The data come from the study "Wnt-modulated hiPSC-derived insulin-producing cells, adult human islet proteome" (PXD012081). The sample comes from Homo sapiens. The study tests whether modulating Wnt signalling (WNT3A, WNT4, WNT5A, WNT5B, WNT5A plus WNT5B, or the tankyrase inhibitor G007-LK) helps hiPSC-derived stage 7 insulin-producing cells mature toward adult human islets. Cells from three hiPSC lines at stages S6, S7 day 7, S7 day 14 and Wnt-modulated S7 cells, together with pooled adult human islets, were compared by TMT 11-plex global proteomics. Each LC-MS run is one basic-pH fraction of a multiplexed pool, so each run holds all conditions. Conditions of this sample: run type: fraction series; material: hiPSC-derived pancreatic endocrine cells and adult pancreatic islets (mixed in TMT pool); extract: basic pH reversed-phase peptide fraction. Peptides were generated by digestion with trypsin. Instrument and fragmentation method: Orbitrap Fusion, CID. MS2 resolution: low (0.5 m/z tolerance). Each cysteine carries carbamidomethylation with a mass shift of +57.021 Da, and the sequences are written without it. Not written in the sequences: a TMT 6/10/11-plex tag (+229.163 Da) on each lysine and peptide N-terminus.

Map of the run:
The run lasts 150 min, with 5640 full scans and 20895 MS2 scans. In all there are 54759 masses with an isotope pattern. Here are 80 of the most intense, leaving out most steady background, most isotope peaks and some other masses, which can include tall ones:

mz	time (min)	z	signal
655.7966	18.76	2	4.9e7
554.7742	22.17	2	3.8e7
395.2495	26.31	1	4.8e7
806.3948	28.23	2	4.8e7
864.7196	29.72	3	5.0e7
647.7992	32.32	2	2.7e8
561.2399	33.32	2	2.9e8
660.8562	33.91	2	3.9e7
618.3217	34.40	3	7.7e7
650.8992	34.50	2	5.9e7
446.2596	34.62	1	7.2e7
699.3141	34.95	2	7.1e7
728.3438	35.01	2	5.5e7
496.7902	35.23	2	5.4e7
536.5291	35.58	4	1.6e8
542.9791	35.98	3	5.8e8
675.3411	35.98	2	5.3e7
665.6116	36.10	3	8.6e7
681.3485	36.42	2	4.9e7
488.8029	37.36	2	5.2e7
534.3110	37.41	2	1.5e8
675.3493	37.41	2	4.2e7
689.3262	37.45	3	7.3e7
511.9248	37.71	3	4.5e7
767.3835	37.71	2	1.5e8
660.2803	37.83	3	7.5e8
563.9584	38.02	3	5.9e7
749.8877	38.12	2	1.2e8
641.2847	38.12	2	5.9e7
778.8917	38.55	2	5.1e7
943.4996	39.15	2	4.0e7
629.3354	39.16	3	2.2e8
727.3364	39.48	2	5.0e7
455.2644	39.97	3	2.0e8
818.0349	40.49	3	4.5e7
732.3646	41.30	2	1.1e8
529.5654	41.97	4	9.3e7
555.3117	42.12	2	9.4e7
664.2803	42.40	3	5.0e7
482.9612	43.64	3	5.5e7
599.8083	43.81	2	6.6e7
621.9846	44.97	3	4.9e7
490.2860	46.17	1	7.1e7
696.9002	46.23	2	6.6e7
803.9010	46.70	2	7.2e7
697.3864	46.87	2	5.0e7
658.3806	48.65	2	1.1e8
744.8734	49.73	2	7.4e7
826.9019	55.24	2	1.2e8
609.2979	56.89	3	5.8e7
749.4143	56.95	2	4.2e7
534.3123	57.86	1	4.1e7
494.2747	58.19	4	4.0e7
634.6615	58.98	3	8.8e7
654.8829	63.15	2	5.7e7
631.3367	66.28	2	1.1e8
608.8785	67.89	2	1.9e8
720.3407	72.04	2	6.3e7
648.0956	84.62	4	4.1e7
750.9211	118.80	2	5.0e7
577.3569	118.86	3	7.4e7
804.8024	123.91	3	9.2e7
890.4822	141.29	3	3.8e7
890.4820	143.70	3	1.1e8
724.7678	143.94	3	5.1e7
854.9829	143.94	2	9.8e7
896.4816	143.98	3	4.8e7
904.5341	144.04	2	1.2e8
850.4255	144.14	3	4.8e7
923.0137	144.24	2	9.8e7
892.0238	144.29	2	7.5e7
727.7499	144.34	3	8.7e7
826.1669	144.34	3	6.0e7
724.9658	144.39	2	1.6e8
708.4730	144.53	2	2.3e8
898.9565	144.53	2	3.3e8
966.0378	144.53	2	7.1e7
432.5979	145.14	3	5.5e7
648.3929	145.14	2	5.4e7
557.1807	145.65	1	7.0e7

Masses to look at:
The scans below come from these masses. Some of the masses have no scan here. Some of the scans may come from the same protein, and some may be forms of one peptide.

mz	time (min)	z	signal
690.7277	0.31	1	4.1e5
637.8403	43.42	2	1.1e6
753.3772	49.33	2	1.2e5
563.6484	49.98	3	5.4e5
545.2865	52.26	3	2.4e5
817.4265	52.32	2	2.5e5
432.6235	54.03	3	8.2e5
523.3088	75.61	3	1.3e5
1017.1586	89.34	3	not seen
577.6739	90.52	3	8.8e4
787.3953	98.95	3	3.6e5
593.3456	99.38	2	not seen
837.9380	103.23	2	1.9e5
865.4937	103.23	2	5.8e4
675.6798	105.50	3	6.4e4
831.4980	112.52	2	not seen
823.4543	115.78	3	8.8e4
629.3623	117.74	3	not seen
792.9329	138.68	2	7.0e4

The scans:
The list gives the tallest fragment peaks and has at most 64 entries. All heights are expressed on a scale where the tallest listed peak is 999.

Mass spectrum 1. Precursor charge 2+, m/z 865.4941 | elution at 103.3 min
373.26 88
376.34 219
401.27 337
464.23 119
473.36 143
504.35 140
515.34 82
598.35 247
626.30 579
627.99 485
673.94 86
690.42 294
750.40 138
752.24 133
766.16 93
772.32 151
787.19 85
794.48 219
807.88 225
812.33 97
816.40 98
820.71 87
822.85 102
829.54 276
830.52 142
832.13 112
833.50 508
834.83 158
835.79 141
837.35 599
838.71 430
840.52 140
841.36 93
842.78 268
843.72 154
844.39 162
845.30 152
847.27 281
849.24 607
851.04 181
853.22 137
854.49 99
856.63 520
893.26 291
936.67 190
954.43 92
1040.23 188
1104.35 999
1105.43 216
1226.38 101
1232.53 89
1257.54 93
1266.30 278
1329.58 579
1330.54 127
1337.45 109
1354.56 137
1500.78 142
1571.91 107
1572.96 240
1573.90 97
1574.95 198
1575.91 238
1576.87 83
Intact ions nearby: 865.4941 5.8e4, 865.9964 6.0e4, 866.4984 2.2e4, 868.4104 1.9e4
Possible peptides:
1. GNPQPAVFWQK (confidence 0.99)
Protein: Roundabout homolog 2 (ROBO2, Q9HCK4)
Assigned peaks: {"373.26": "a2", "376.34": "y1", "401.27": "b2", "504.35": "y2", "598.35": "a4", "626.30": "b4", "690.42": "y3", "794.48": "b6", "837.35": "y4", "856.63": "precursor-H2O 2+", "936.67": "y5", "1104.35": "y7", "1105.43": "y7 13C", "1232.53": "y8", "1329.58": "y9", "1330.54": "y9 13C", "1354.56": "b10"}

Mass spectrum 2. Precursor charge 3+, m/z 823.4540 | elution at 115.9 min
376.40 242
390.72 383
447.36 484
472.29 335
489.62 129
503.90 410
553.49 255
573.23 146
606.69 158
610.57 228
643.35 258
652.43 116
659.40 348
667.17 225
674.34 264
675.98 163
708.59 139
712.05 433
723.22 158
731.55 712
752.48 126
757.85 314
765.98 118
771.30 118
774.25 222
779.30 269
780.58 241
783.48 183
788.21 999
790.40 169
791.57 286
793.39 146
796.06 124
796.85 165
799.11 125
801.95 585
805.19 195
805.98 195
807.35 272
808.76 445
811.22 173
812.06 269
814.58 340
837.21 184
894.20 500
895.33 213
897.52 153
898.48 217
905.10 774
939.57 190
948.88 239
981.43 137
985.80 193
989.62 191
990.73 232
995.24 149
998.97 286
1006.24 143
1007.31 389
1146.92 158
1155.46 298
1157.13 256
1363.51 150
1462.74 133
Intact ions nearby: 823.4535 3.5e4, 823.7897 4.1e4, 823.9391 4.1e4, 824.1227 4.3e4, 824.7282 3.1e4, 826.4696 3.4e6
Possible peptides:
1. IGGSVHLIVNNQLGYTTPAER (confidence 0.99)
Protein: 2-oxoadipate dehydrogenase complex component E1 (DHTKD1, Q96HY7)
Assigned peaks: {"390.72": "b6 2+", "447.36": "b7 2+", "472.29": "y4", "503.90": "b8 2+", "553.49": "b9 2+", "573.23": "y5", "610.57": "b10 2+", "643.35": "b5", "674.34": "y6", "731.55": "b12 2+", "780.58": "b6", "788.21": "b13 2+ or y14 2+", "837.21": "y7", "894.20": "y8", "895.33": "y8 13C", "898.48": "b15 2+", "939.57": "b16-H2O 2+", "948.88": "b16 2+", "998.97": "b17 2+", "1007.31": "y9", "1363.51": "y12", "1462.74": "y13"}

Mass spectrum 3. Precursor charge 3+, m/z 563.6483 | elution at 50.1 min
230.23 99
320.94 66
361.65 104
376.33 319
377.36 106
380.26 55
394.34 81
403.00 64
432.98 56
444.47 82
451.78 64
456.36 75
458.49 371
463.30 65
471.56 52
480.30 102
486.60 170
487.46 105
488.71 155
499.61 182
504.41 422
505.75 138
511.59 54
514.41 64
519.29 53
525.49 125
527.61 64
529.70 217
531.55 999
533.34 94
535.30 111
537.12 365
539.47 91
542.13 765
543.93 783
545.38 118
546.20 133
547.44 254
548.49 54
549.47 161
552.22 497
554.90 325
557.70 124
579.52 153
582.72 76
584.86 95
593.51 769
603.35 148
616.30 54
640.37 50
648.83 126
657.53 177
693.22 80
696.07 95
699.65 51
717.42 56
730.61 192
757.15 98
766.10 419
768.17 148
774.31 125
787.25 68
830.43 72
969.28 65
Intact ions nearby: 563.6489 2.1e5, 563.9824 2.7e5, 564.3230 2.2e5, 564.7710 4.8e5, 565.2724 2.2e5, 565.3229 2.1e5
Possible peptides:
1. IHCFQGNVQK (confidence 0.99)
Protein: Intraflagellar transport protein 140 homolog (IFT140, Q96RY7)
Assigned peaks: {"320.94": "b3 2+", "376.33": "y1", "377.36": "y1 13C", "394.34": "b4 2+", "451.78": "y6 2+", "458.49": "b5 2+", "480.30": "b2", "504.41": "y2", "525.49": "y7 2+", "543.93": "b7 2+", "557.70": "precursor-H2O 3+", "593.51": "b8 2+", "603.35": "y3", "640.37": "b3", "657.53": "b9 2+", "717.42": "y4", "774.31": "y5"}

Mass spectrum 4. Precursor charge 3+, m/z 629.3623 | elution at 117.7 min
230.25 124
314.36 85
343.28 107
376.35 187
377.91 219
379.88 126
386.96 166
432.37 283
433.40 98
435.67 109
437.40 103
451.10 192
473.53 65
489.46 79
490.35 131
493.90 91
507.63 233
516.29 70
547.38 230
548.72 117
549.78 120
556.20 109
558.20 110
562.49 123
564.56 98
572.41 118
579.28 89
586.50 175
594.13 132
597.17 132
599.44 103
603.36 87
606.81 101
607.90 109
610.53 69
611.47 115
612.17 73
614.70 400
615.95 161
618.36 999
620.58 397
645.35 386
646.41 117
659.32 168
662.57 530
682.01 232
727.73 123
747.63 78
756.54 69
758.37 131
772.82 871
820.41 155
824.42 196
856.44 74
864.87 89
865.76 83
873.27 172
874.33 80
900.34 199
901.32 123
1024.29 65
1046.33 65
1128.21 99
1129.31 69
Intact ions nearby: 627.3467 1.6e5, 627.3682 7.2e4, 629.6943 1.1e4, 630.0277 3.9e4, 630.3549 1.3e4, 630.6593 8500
Possible peptides:
1. VNDTIQIDLET[Dehydrated]GK (confidence 0.75)
2. VNDTIQIDLE[Dehydrated]TGK (confidence 0.15)
Too few site-determining ions to place the modification firmly.
Protein: Small ribosomal subunit protein eS4, X isoform (RPS4X, P62701)
Assigned peaks (top candidate): {"376.35": "y1", "379.88": "y5 2+", "437.40": "y6 2+", "451.10": "b6 2+", "493.90": "y7 2+", "507.63": "b7 2+", "516.29": "y3", "558.20": "b3", "612.17": "b9-H2O 2+", "614.70": "y9 2+", "645.35": "y4", "646.41": "y4 13C", "659.32": "b4", "727.73": "b11 2+", "758.37": "y5", "856.44": "y6-NH3", "873.27": "y6", "874.33": "y6 13C", "900.34": "b6", "901.32": "b6 13C"}

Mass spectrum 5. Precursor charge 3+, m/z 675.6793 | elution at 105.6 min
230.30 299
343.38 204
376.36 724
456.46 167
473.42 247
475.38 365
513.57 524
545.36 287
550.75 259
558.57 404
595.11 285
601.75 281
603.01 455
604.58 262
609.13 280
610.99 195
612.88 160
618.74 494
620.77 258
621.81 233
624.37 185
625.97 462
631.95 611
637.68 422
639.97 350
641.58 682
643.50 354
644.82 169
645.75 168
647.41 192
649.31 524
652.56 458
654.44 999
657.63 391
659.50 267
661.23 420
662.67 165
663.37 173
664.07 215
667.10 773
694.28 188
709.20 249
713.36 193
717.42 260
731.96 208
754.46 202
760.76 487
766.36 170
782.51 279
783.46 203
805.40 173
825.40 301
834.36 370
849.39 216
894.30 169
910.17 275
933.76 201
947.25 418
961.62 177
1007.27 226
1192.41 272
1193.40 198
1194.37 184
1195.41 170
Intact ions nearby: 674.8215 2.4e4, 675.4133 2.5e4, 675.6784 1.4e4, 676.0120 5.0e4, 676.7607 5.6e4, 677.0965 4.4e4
Possible peptides:
1. EMGFTN[Deamidated]MTEIQHK (confidence 0.95)
Protein: ATP-dependent RNA helicase DDX18 (DDX18, Q9NVP1)
Assigned peaks: {"376.36": "y1", "513.57": "y2", "558.57": "y7 2+", "641.58": "y3", "754.46": "y4", "825.40": "b12 2+", "834.36": "y12 2+"}

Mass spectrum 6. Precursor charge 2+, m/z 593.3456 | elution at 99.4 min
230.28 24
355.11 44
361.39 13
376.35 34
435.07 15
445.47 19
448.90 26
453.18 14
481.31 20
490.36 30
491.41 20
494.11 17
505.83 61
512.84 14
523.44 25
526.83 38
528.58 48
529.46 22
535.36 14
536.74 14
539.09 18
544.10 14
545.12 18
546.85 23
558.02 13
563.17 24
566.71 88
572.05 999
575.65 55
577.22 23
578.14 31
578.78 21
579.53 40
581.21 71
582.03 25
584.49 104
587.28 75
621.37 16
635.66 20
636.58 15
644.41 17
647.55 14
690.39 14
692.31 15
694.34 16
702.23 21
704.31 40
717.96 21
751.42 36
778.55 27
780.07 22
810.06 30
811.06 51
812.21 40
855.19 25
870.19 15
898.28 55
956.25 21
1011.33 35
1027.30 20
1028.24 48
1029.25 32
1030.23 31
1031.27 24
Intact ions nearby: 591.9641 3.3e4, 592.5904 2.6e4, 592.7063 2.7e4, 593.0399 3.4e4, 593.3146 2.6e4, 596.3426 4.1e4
Possible peptides:
1. TYSIGFLR (confidence 0.90)
Protein: Transmembrane protein 184A (TMEM184A, Q6ZMB5) (or a close relative)
Assigned peaks: {"563.17": "b3-H2O", "581.21": "b3", "582.03": "b3 13C", "584.49": "precursor-H2O 2+", "751.42": "b5", "898.28": "b6", "1011.33": "b7"}

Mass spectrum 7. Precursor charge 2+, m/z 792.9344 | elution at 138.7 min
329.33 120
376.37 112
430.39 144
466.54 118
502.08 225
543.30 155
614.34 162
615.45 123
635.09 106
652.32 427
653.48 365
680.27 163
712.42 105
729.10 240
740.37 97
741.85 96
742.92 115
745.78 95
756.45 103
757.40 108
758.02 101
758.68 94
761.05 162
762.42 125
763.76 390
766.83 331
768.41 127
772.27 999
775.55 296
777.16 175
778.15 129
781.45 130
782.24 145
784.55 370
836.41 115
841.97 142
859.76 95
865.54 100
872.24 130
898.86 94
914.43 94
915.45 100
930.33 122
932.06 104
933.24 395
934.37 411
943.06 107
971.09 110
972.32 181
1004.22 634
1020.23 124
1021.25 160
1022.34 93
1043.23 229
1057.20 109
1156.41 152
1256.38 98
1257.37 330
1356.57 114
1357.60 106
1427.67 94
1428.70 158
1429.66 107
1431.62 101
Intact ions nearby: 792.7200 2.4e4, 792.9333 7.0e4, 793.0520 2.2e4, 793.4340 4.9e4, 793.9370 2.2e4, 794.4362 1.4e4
Possible peptides:
1. VTIAGFDLNSYR (confidence 0.98)
Protein: Protein-tyrosine sulfotransferase 1 (TPST1, O60507)
Assigned peaks: {"329.33": "b1", "543.30": "b3", "614.34": "b4", "652.32": "y5", "914.43": "y7", "915.45": "b7-H2O"}

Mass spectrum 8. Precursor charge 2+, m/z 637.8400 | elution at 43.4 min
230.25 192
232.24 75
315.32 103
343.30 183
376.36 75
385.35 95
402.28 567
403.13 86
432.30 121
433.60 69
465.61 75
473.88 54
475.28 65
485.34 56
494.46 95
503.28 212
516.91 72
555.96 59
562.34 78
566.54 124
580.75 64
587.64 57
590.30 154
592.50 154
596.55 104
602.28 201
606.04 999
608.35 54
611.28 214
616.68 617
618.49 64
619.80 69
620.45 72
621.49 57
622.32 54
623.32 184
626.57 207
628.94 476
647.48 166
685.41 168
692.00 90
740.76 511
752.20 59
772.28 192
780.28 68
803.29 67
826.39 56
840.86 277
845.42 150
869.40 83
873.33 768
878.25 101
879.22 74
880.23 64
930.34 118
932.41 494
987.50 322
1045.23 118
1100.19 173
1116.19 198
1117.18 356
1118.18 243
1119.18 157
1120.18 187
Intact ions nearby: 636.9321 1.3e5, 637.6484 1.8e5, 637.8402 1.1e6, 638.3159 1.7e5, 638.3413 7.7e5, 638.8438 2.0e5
Possible peptides:
1. LCSGPEGGLR (confidence 0.99)
Protein: Zinc finger ZZ-type and EF-hand domain-containing protein 1 (ZZEF1, O43149)
Assigned peaks: {"315.32": "a1", "343.30": "b1", "402.28": "y4", "403.13": "y4 13C", "475.28": "a2", "485.34": "b2-H2O", "503.28": "b2", "562.34": "a3", "590.30": "b3", "611.28": "y6-NH3", "628.94": "precursor-H2O 2+", "647.48": "b4", "685.41": "y7", "772.28": "y8", "845.42": "a6", "873.33": "b6", "930.34": "b7", "932.41": "y9", "987.50": "b8"}

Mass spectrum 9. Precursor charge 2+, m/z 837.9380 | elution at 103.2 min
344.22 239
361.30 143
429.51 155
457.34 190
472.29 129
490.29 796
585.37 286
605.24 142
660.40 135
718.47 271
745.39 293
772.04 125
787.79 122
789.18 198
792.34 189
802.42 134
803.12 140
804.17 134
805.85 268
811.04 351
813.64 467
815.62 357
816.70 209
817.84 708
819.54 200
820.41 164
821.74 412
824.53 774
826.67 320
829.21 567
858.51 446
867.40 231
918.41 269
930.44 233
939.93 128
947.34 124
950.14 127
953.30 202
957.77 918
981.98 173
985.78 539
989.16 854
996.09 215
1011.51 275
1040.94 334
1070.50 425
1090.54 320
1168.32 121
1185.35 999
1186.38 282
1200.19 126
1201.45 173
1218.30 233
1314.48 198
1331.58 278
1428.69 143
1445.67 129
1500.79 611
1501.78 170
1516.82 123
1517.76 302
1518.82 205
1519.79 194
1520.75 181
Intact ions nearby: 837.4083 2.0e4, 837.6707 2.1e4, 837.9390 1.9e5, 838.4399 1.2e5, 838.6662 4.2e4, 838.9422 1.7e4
Possible peptides:
1. NLQCLVIDEADR (confidence 0.99)
Protein: ATP-dependent RNA helicase DDX18 (DDX18, Q9NVP1)
Assigned peaks: {"344.22": "b1", "361.30": "y3", "429.51": "a2", "457.34": "b2", "472.29": "y4-H2O", "490.29": "y4", "585.37": "b3", "605.24": "y5", "718.47": "y6", "745.39": "b4", "829.21": "precursor-H2O 2+", "858.51": "b5", "930.44": "y8", "957.77": "b6", "1070.50": "b7", "1090.54": "y9", "1331.58": "y11", "1500.79": "b11", "1501.78": "b11 13C"}

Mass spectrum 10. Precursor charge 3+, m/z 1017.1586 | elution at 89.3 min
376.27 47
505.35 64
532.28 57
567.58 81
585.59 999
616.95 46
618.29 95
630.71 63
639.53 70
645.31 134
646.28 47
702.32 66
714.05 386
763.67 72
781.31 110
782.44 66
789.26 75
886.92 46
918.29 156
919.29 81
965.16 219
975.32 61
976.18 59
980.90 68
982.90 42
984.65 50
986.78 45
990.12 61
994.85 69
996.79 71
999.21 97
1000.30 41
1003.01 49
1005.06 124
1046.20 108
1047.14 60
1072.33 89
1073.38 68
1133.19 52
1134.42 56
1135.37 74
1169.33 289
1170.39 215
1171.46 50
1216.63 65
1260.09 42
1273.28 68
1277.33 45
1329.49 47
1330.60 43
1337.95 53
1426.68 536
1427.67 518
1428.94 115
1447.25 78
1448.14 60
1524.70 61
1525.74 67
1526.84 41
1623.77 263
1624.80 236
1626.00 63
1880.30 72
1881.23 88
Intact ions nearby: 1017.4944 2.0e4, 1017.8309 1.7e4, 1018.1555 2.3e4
Possible peptides:
1. ACALGSEQSGSSCVPCPPGHYIEK (confidence 0.99)
Protein: Endosome/lysosome-associated apoptosis and autophagy regulator family member 2 (ELAPOR2, A8MWY0)
Assigned peaks: {"376.27": "y1", "505.35": "y2", "532.28": "b3", "585.59": "y8 2+ or y13-H2O 3+", "618.29": "y3", "645.31": "b4", "646.28": "b4 13C", "702.32": "b5", "714.05": "y10 2+", "781.31": "y4", "782.44": "y4 13C", "789.26": "b6", "886.92": "y13 2+", "918.29": "y5 or b7", "975.32": "y6", "1046.20": "b8", "1047.14": "b8 13C", "1072.33": "y7", "1073.38": "y7 13C", "1169.33": "y8", "1170.39": "y8 13C", "1216.63": "b21 2+", "1273.28": "b22 2+", "1277.33": "b11", "1329.49": "y9", "1330.60": "y9 13C", "1426.68": "y10", "1427.67": "y10 13C", "1524.70": "b13", "1525.74": "y11", "1526.84": "y11 13C", "1623.77": "b14", "1624.80": "b14 13C"}

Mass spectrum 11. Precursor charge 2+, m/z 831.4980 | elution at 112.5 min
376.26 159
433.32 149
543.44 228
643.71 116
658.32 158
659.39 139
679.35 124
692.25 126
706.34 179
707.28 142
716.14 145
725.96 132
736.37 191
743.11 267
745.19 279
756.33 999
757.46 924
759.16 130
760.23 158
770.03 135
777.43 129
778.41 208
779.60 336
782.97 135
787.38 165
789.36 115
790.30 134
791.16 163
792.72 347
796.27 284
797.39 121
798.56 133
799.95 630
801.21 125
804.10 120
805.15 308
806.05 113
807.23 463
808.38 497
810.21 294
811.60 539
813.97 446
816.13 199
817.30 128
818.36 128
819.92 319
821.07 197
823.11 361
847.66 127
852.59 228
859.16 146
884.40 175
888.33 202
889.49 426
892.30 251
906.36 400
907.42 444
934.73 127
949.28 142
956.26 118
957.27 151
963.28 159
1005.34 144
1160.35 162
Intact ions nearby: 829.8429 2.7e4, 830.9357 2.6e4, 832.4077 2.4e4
Possible peptides:
1. LSLYTVPPEGK (confidence 0.99)
Protein: Intraflagellar transport protein 140 homolog (IFT140, Q96RY7)
Assigned peaks: {"376.26": "y1", "433.32": "y2", "543.44": "b3", "706.34": "b4", "756.33": "y5", "789.36": "b5-H2O", "807.23": "b5", "888.33": "b6-H2O", "906.36": "b6", "956.26": "y7"}

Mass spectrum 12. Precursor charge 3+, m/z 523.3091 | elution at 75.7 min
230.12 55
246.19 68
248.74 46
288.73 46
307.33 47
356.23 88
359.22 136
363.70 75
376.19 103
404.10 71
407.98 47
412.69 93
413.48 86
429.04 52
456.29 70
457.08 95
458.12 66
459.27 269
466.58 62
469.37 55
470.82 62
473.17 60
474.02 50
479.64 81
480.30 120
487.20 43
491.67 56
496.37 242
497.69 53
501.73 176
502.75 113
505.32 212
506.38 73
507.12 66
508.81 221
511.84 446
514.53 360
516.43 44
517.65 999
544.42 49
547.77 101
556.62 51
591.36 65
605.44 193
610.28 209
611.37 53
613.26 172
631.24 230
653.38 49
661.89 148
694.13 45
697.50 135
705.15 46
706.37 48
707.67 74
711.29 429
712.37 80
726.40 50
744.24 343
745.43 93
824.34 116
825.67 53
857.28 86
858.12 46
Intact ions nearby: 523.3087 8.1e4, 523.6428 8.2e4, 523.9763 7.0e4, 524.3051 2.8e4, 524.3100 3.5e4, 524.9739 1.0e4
Possible peptides:
1. QVSSLLTNHLAR (confidence 0.99)
Protein: Probable E3 ubiquitin-protein ligase HECTD4 (HECTD4, Q9Y4D8)
Assigned peaks: {"246.19": "y2", "356.23": "y6 2+", "359.22": "y3", "412.69": "y7 2+", "457.08": "b2", "469.37": "y8 2+", "479.64": "b7 2+", "496.37": "y4", "517.65": "precursor-H2O 3+", "544.42": "b3", "605.44": "b9 2+", "610.28": "y5", "611.37": "y5 13C", "613.26": "b4-H2O", "631.24": "b4", "661.89": "b10 2+", "697.50": "b11 2+", "711.29": "y6", "712.37": "y6 13C", "726.40": "b5-H2O", "744.24": "b5", "745.43": "b5 13C", "824.34": "y7", "857.28": "b6", "858.12": "b6 13C"}

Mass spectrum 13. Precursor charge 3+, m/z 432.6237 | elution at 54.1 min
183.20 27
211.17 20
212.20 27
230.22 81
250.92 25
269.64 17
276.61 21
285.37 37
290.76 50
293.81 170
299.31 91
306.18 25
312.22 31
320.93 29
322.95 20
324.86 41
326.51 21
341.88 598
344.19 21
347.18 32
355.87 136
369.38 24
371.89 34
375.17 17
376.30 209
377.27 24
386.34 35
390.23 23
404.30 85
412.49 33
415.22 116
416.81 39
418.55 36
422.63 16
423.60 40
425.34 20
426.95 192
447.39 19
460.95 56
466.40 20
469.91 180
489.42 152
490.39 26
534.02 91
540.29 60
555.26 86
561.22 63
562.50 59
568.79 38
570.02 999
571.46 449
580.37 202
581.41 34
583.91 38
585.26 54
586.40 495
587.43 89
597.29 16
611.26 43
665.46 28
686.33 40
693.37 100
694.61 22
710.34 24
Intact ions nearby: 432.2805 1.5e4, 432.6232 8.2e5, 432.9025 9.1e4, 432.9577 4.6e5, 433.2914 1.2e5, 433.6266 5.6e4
Possible peptides:
1. RPNLPLK (confidence 0.70)
Assigned peaks: {"293.81": "y3 2+", "299.31": "b3 2+", "355.87": "b4 2+", "376.30": "y1", "377.27": "y1 13C", "386.34": "b1", "404.30": "b5 2+", "426.95": "precursor-H2O 3+", "489.42": "y2", "490.39": "y2 13C", "580.37": "b3-NH3", "581.41": "b3-NH3 13C", "586.40": "y3", "587.43": "y3 13C", "710.34": "b4"}

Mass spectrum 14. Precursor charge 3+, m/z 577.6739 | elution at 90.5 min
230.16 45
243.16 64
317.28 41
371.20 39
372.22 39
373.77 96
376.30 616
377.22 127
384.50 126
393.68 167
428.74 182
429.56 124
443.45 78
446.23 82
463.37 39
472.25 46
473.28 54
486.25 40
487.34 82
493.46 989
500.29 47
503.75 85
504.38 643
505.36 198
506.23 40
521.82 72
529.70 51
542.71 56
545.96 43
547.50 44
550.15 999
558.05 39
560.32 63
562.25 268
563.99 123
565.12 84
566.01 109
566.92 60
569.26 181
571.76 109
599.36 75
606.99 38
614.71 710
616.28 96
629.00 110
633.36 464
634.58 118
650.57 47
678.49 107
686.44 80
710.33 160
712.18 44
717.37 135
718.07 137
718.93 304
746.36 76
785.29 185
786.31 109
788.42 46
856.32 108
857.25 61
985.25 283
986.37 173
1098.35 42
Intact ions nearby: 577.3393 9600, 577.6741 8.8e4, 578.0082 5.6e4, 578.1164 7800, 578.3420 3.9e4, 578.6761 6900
Possible peptides:
1. QLQSVAELEQK (confidence 0.99)
Protein: Probable E3 ubiquitin-protein ligase HECTD4 (HECTD4, Q9Y4D8)
Assigned peaks: {"317.28": "y3 2+", "373.77": "y4 2+", "376.30": "y1", "377.22": "y1 13C", "384.50": "b5-H2O 2+", "393.68": "b5 2+", "428.74": "b6 2+", "443.45": "a2", "486.25": "y2-H2O", "487.34": "y2-NH3", "493.46": "b7 2+", "504.38": "y2", "505.36": "y2 13C", "550.15": "b8 2+", "571.76": "precursor-H2O 3+", "599.36": "b3", "614.71": "b9 2+", "616.28": "y3-NH3", "633.36": "y3", "678.49": "b10 2+ or y10-H2O 2+", "686.44": "b4", "746.36": "y4", "785.29": "b5", "786.31": "b5 13C", "856.32": "b6", "857.25": "b6 13C"}

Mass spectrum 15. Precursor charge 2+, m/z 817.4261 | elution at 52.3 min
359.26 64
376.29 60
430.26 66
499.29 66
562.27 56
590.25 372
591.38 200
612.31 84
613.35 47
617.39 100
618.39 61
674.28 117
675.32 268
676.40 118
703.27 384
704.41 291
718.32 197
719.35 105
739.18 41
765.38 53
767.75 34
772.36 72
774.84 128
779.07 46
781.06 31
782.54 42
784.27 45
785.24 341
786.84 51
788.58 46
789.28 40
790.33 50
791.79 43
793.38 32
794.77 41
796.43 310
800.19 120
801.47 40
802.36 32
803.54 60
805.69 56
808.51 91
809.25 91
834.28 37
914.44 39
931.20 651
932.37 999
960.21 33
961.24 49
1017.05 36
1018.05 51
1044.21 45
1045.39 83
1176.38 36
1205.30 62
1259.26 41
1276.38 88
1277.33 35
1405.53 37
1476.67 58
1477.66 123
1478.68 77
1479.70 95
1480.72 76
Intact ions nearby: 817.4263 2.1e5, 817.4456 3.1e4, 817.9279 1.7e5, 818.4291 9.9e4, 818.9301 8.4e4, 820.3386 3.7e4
Possible peptides:
1. EACIPCGPGSK (confidence 0.99)
Protein: Endosome/lysosome-associated apoptosis and autophagy regulator family member 2 (ELAPOR2, A8MWY0)
Assigned peaks: {"376.29": "y1", "430.26": "b2", "562.27": "a3", "590.25": "b3", "617.39": "y4", "674.28": "y5", "675.32": "a4", "703.27": "b4", "772.36": "a5", "800.19": "b5", "808.51": "precursor-H2O 2+", "809.25": "precursor-NH3 2+", "834.28": "y6", "914.44": "y7-NH3", "931.20": "y7", "932.37": "a6", "960.21": "b6"}

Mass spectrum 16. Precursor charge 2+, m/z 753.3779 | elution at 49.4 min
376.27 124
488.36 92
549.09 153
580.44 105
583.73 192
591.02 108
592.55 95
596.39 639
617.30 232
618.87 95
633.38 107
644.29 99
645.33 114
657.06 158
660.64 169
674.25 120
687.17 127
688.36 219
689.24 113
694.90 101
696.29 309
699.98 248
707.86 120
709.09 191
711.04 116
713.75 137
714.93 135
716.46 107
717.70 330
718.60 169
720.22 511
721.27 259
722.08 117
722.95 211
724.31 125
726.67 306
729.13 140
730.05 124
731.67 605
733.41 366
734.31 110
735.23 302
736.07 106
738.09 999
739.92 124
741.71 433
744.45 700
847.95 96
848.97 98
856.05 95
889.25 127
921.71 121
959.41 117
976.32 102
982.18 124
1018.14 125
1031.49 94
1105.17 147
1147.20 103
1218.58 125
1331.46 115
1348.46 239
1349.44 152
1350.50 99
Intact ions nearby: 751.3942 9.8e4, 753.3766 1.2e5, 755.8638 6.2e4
Possible peptides:
1. EEEACQELLR (confidence 0.90)
Protein: Probable E3 ubiquitin-protein ligase HECTD4 (HECTD4, Q9Y4D8)
Assigned peaks: {"488.36": "b2", "617.30": "b3", "688.36": "b4", "689.24": "b4 13C", "744.45": "precursor-H2O 2+", "959.41": "b6-NH3", "976.32": "b6", "1218.58": "b8", "1331.46": "b9"}

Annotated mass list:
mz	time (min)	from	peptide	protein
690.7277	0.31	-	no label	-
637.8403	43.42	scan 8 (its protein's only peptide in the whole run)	LCSGPEGGLR	ZZEF1 (rests on one peptide)
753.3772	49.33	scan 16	EEEACQELLR	HECTD4
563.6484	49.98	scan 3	IHCFQGNVQK	IFT140
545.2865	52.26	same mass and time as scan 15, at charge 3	EACIPCGPGSK	ELAPOR2
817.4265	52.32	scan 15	EACIPCGPGSK	ELAPOR2
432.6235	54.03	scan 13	RPNLPLK (uncertain)	-
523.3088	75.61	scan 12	QVSSLLTNHLAR	HECTD4
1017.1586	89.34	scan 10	ACALGSEQSGSSCVPCPPGHYIEK	ELAPOR2
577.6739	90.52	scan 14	QLQSVAELEQK	HECTD4
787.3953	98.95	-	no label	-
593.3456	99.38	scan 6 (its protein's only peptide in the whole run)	TYSIGFLR	TMEM184A (or a close relative) (rests on one peptide)
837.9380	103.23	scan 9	NLQCLVIDEADR	DDX18
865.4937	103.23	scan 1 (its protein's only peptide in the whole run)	GNPQPAVFWQK	ROBO2 (rests on one peptide)
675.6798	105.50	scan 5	EMGFTN[Deamidated]MTEIQHK	DDX18
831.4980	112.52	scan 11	LSLYTVPPEGK	IFT140
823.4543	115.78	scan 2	IGGSVHLIVNNQLGYTTPAER	DHTKD1
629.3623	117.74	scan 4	VNDTIQIDLET[Dehydrated]GK (site uncertain)	RPS4X
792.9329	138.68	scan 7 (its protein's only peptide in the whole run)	VTIAGFDLNSYR	TPST1 (rests on one peptide)

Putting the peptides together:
- Scans 3 and 11: 2 peptides of Intraflagellar transport protein 140 homolog (IFT140, Q96RY7). These scans cover residues 254-264 and 990-999 of its 1462 residues.
- Scans 5 and 9: 2 peptides of ATP-dependent RNA helicase DDX18 (DDX18, Q9NVP1). These scans cover residues 196-208 and 326-337 of its 670 residues.
- Scans 10 and 15: 2 peptides of Endosome/lysosome-associated apoptosis and autophagy regulator family member 2 (ELAPOR2, A8MWY0). These scans cover residues 606-629 and 652-662 of its 1029 residues.
- Scans 12, 14 and 16: 3 peptides of Probable E3 ubiquitin-protein ligase HECTD4 (HECTD4, Q9Y4D8). These scans cover residues 802-811, 957-967 and 1355-1366 of its 3996 residues.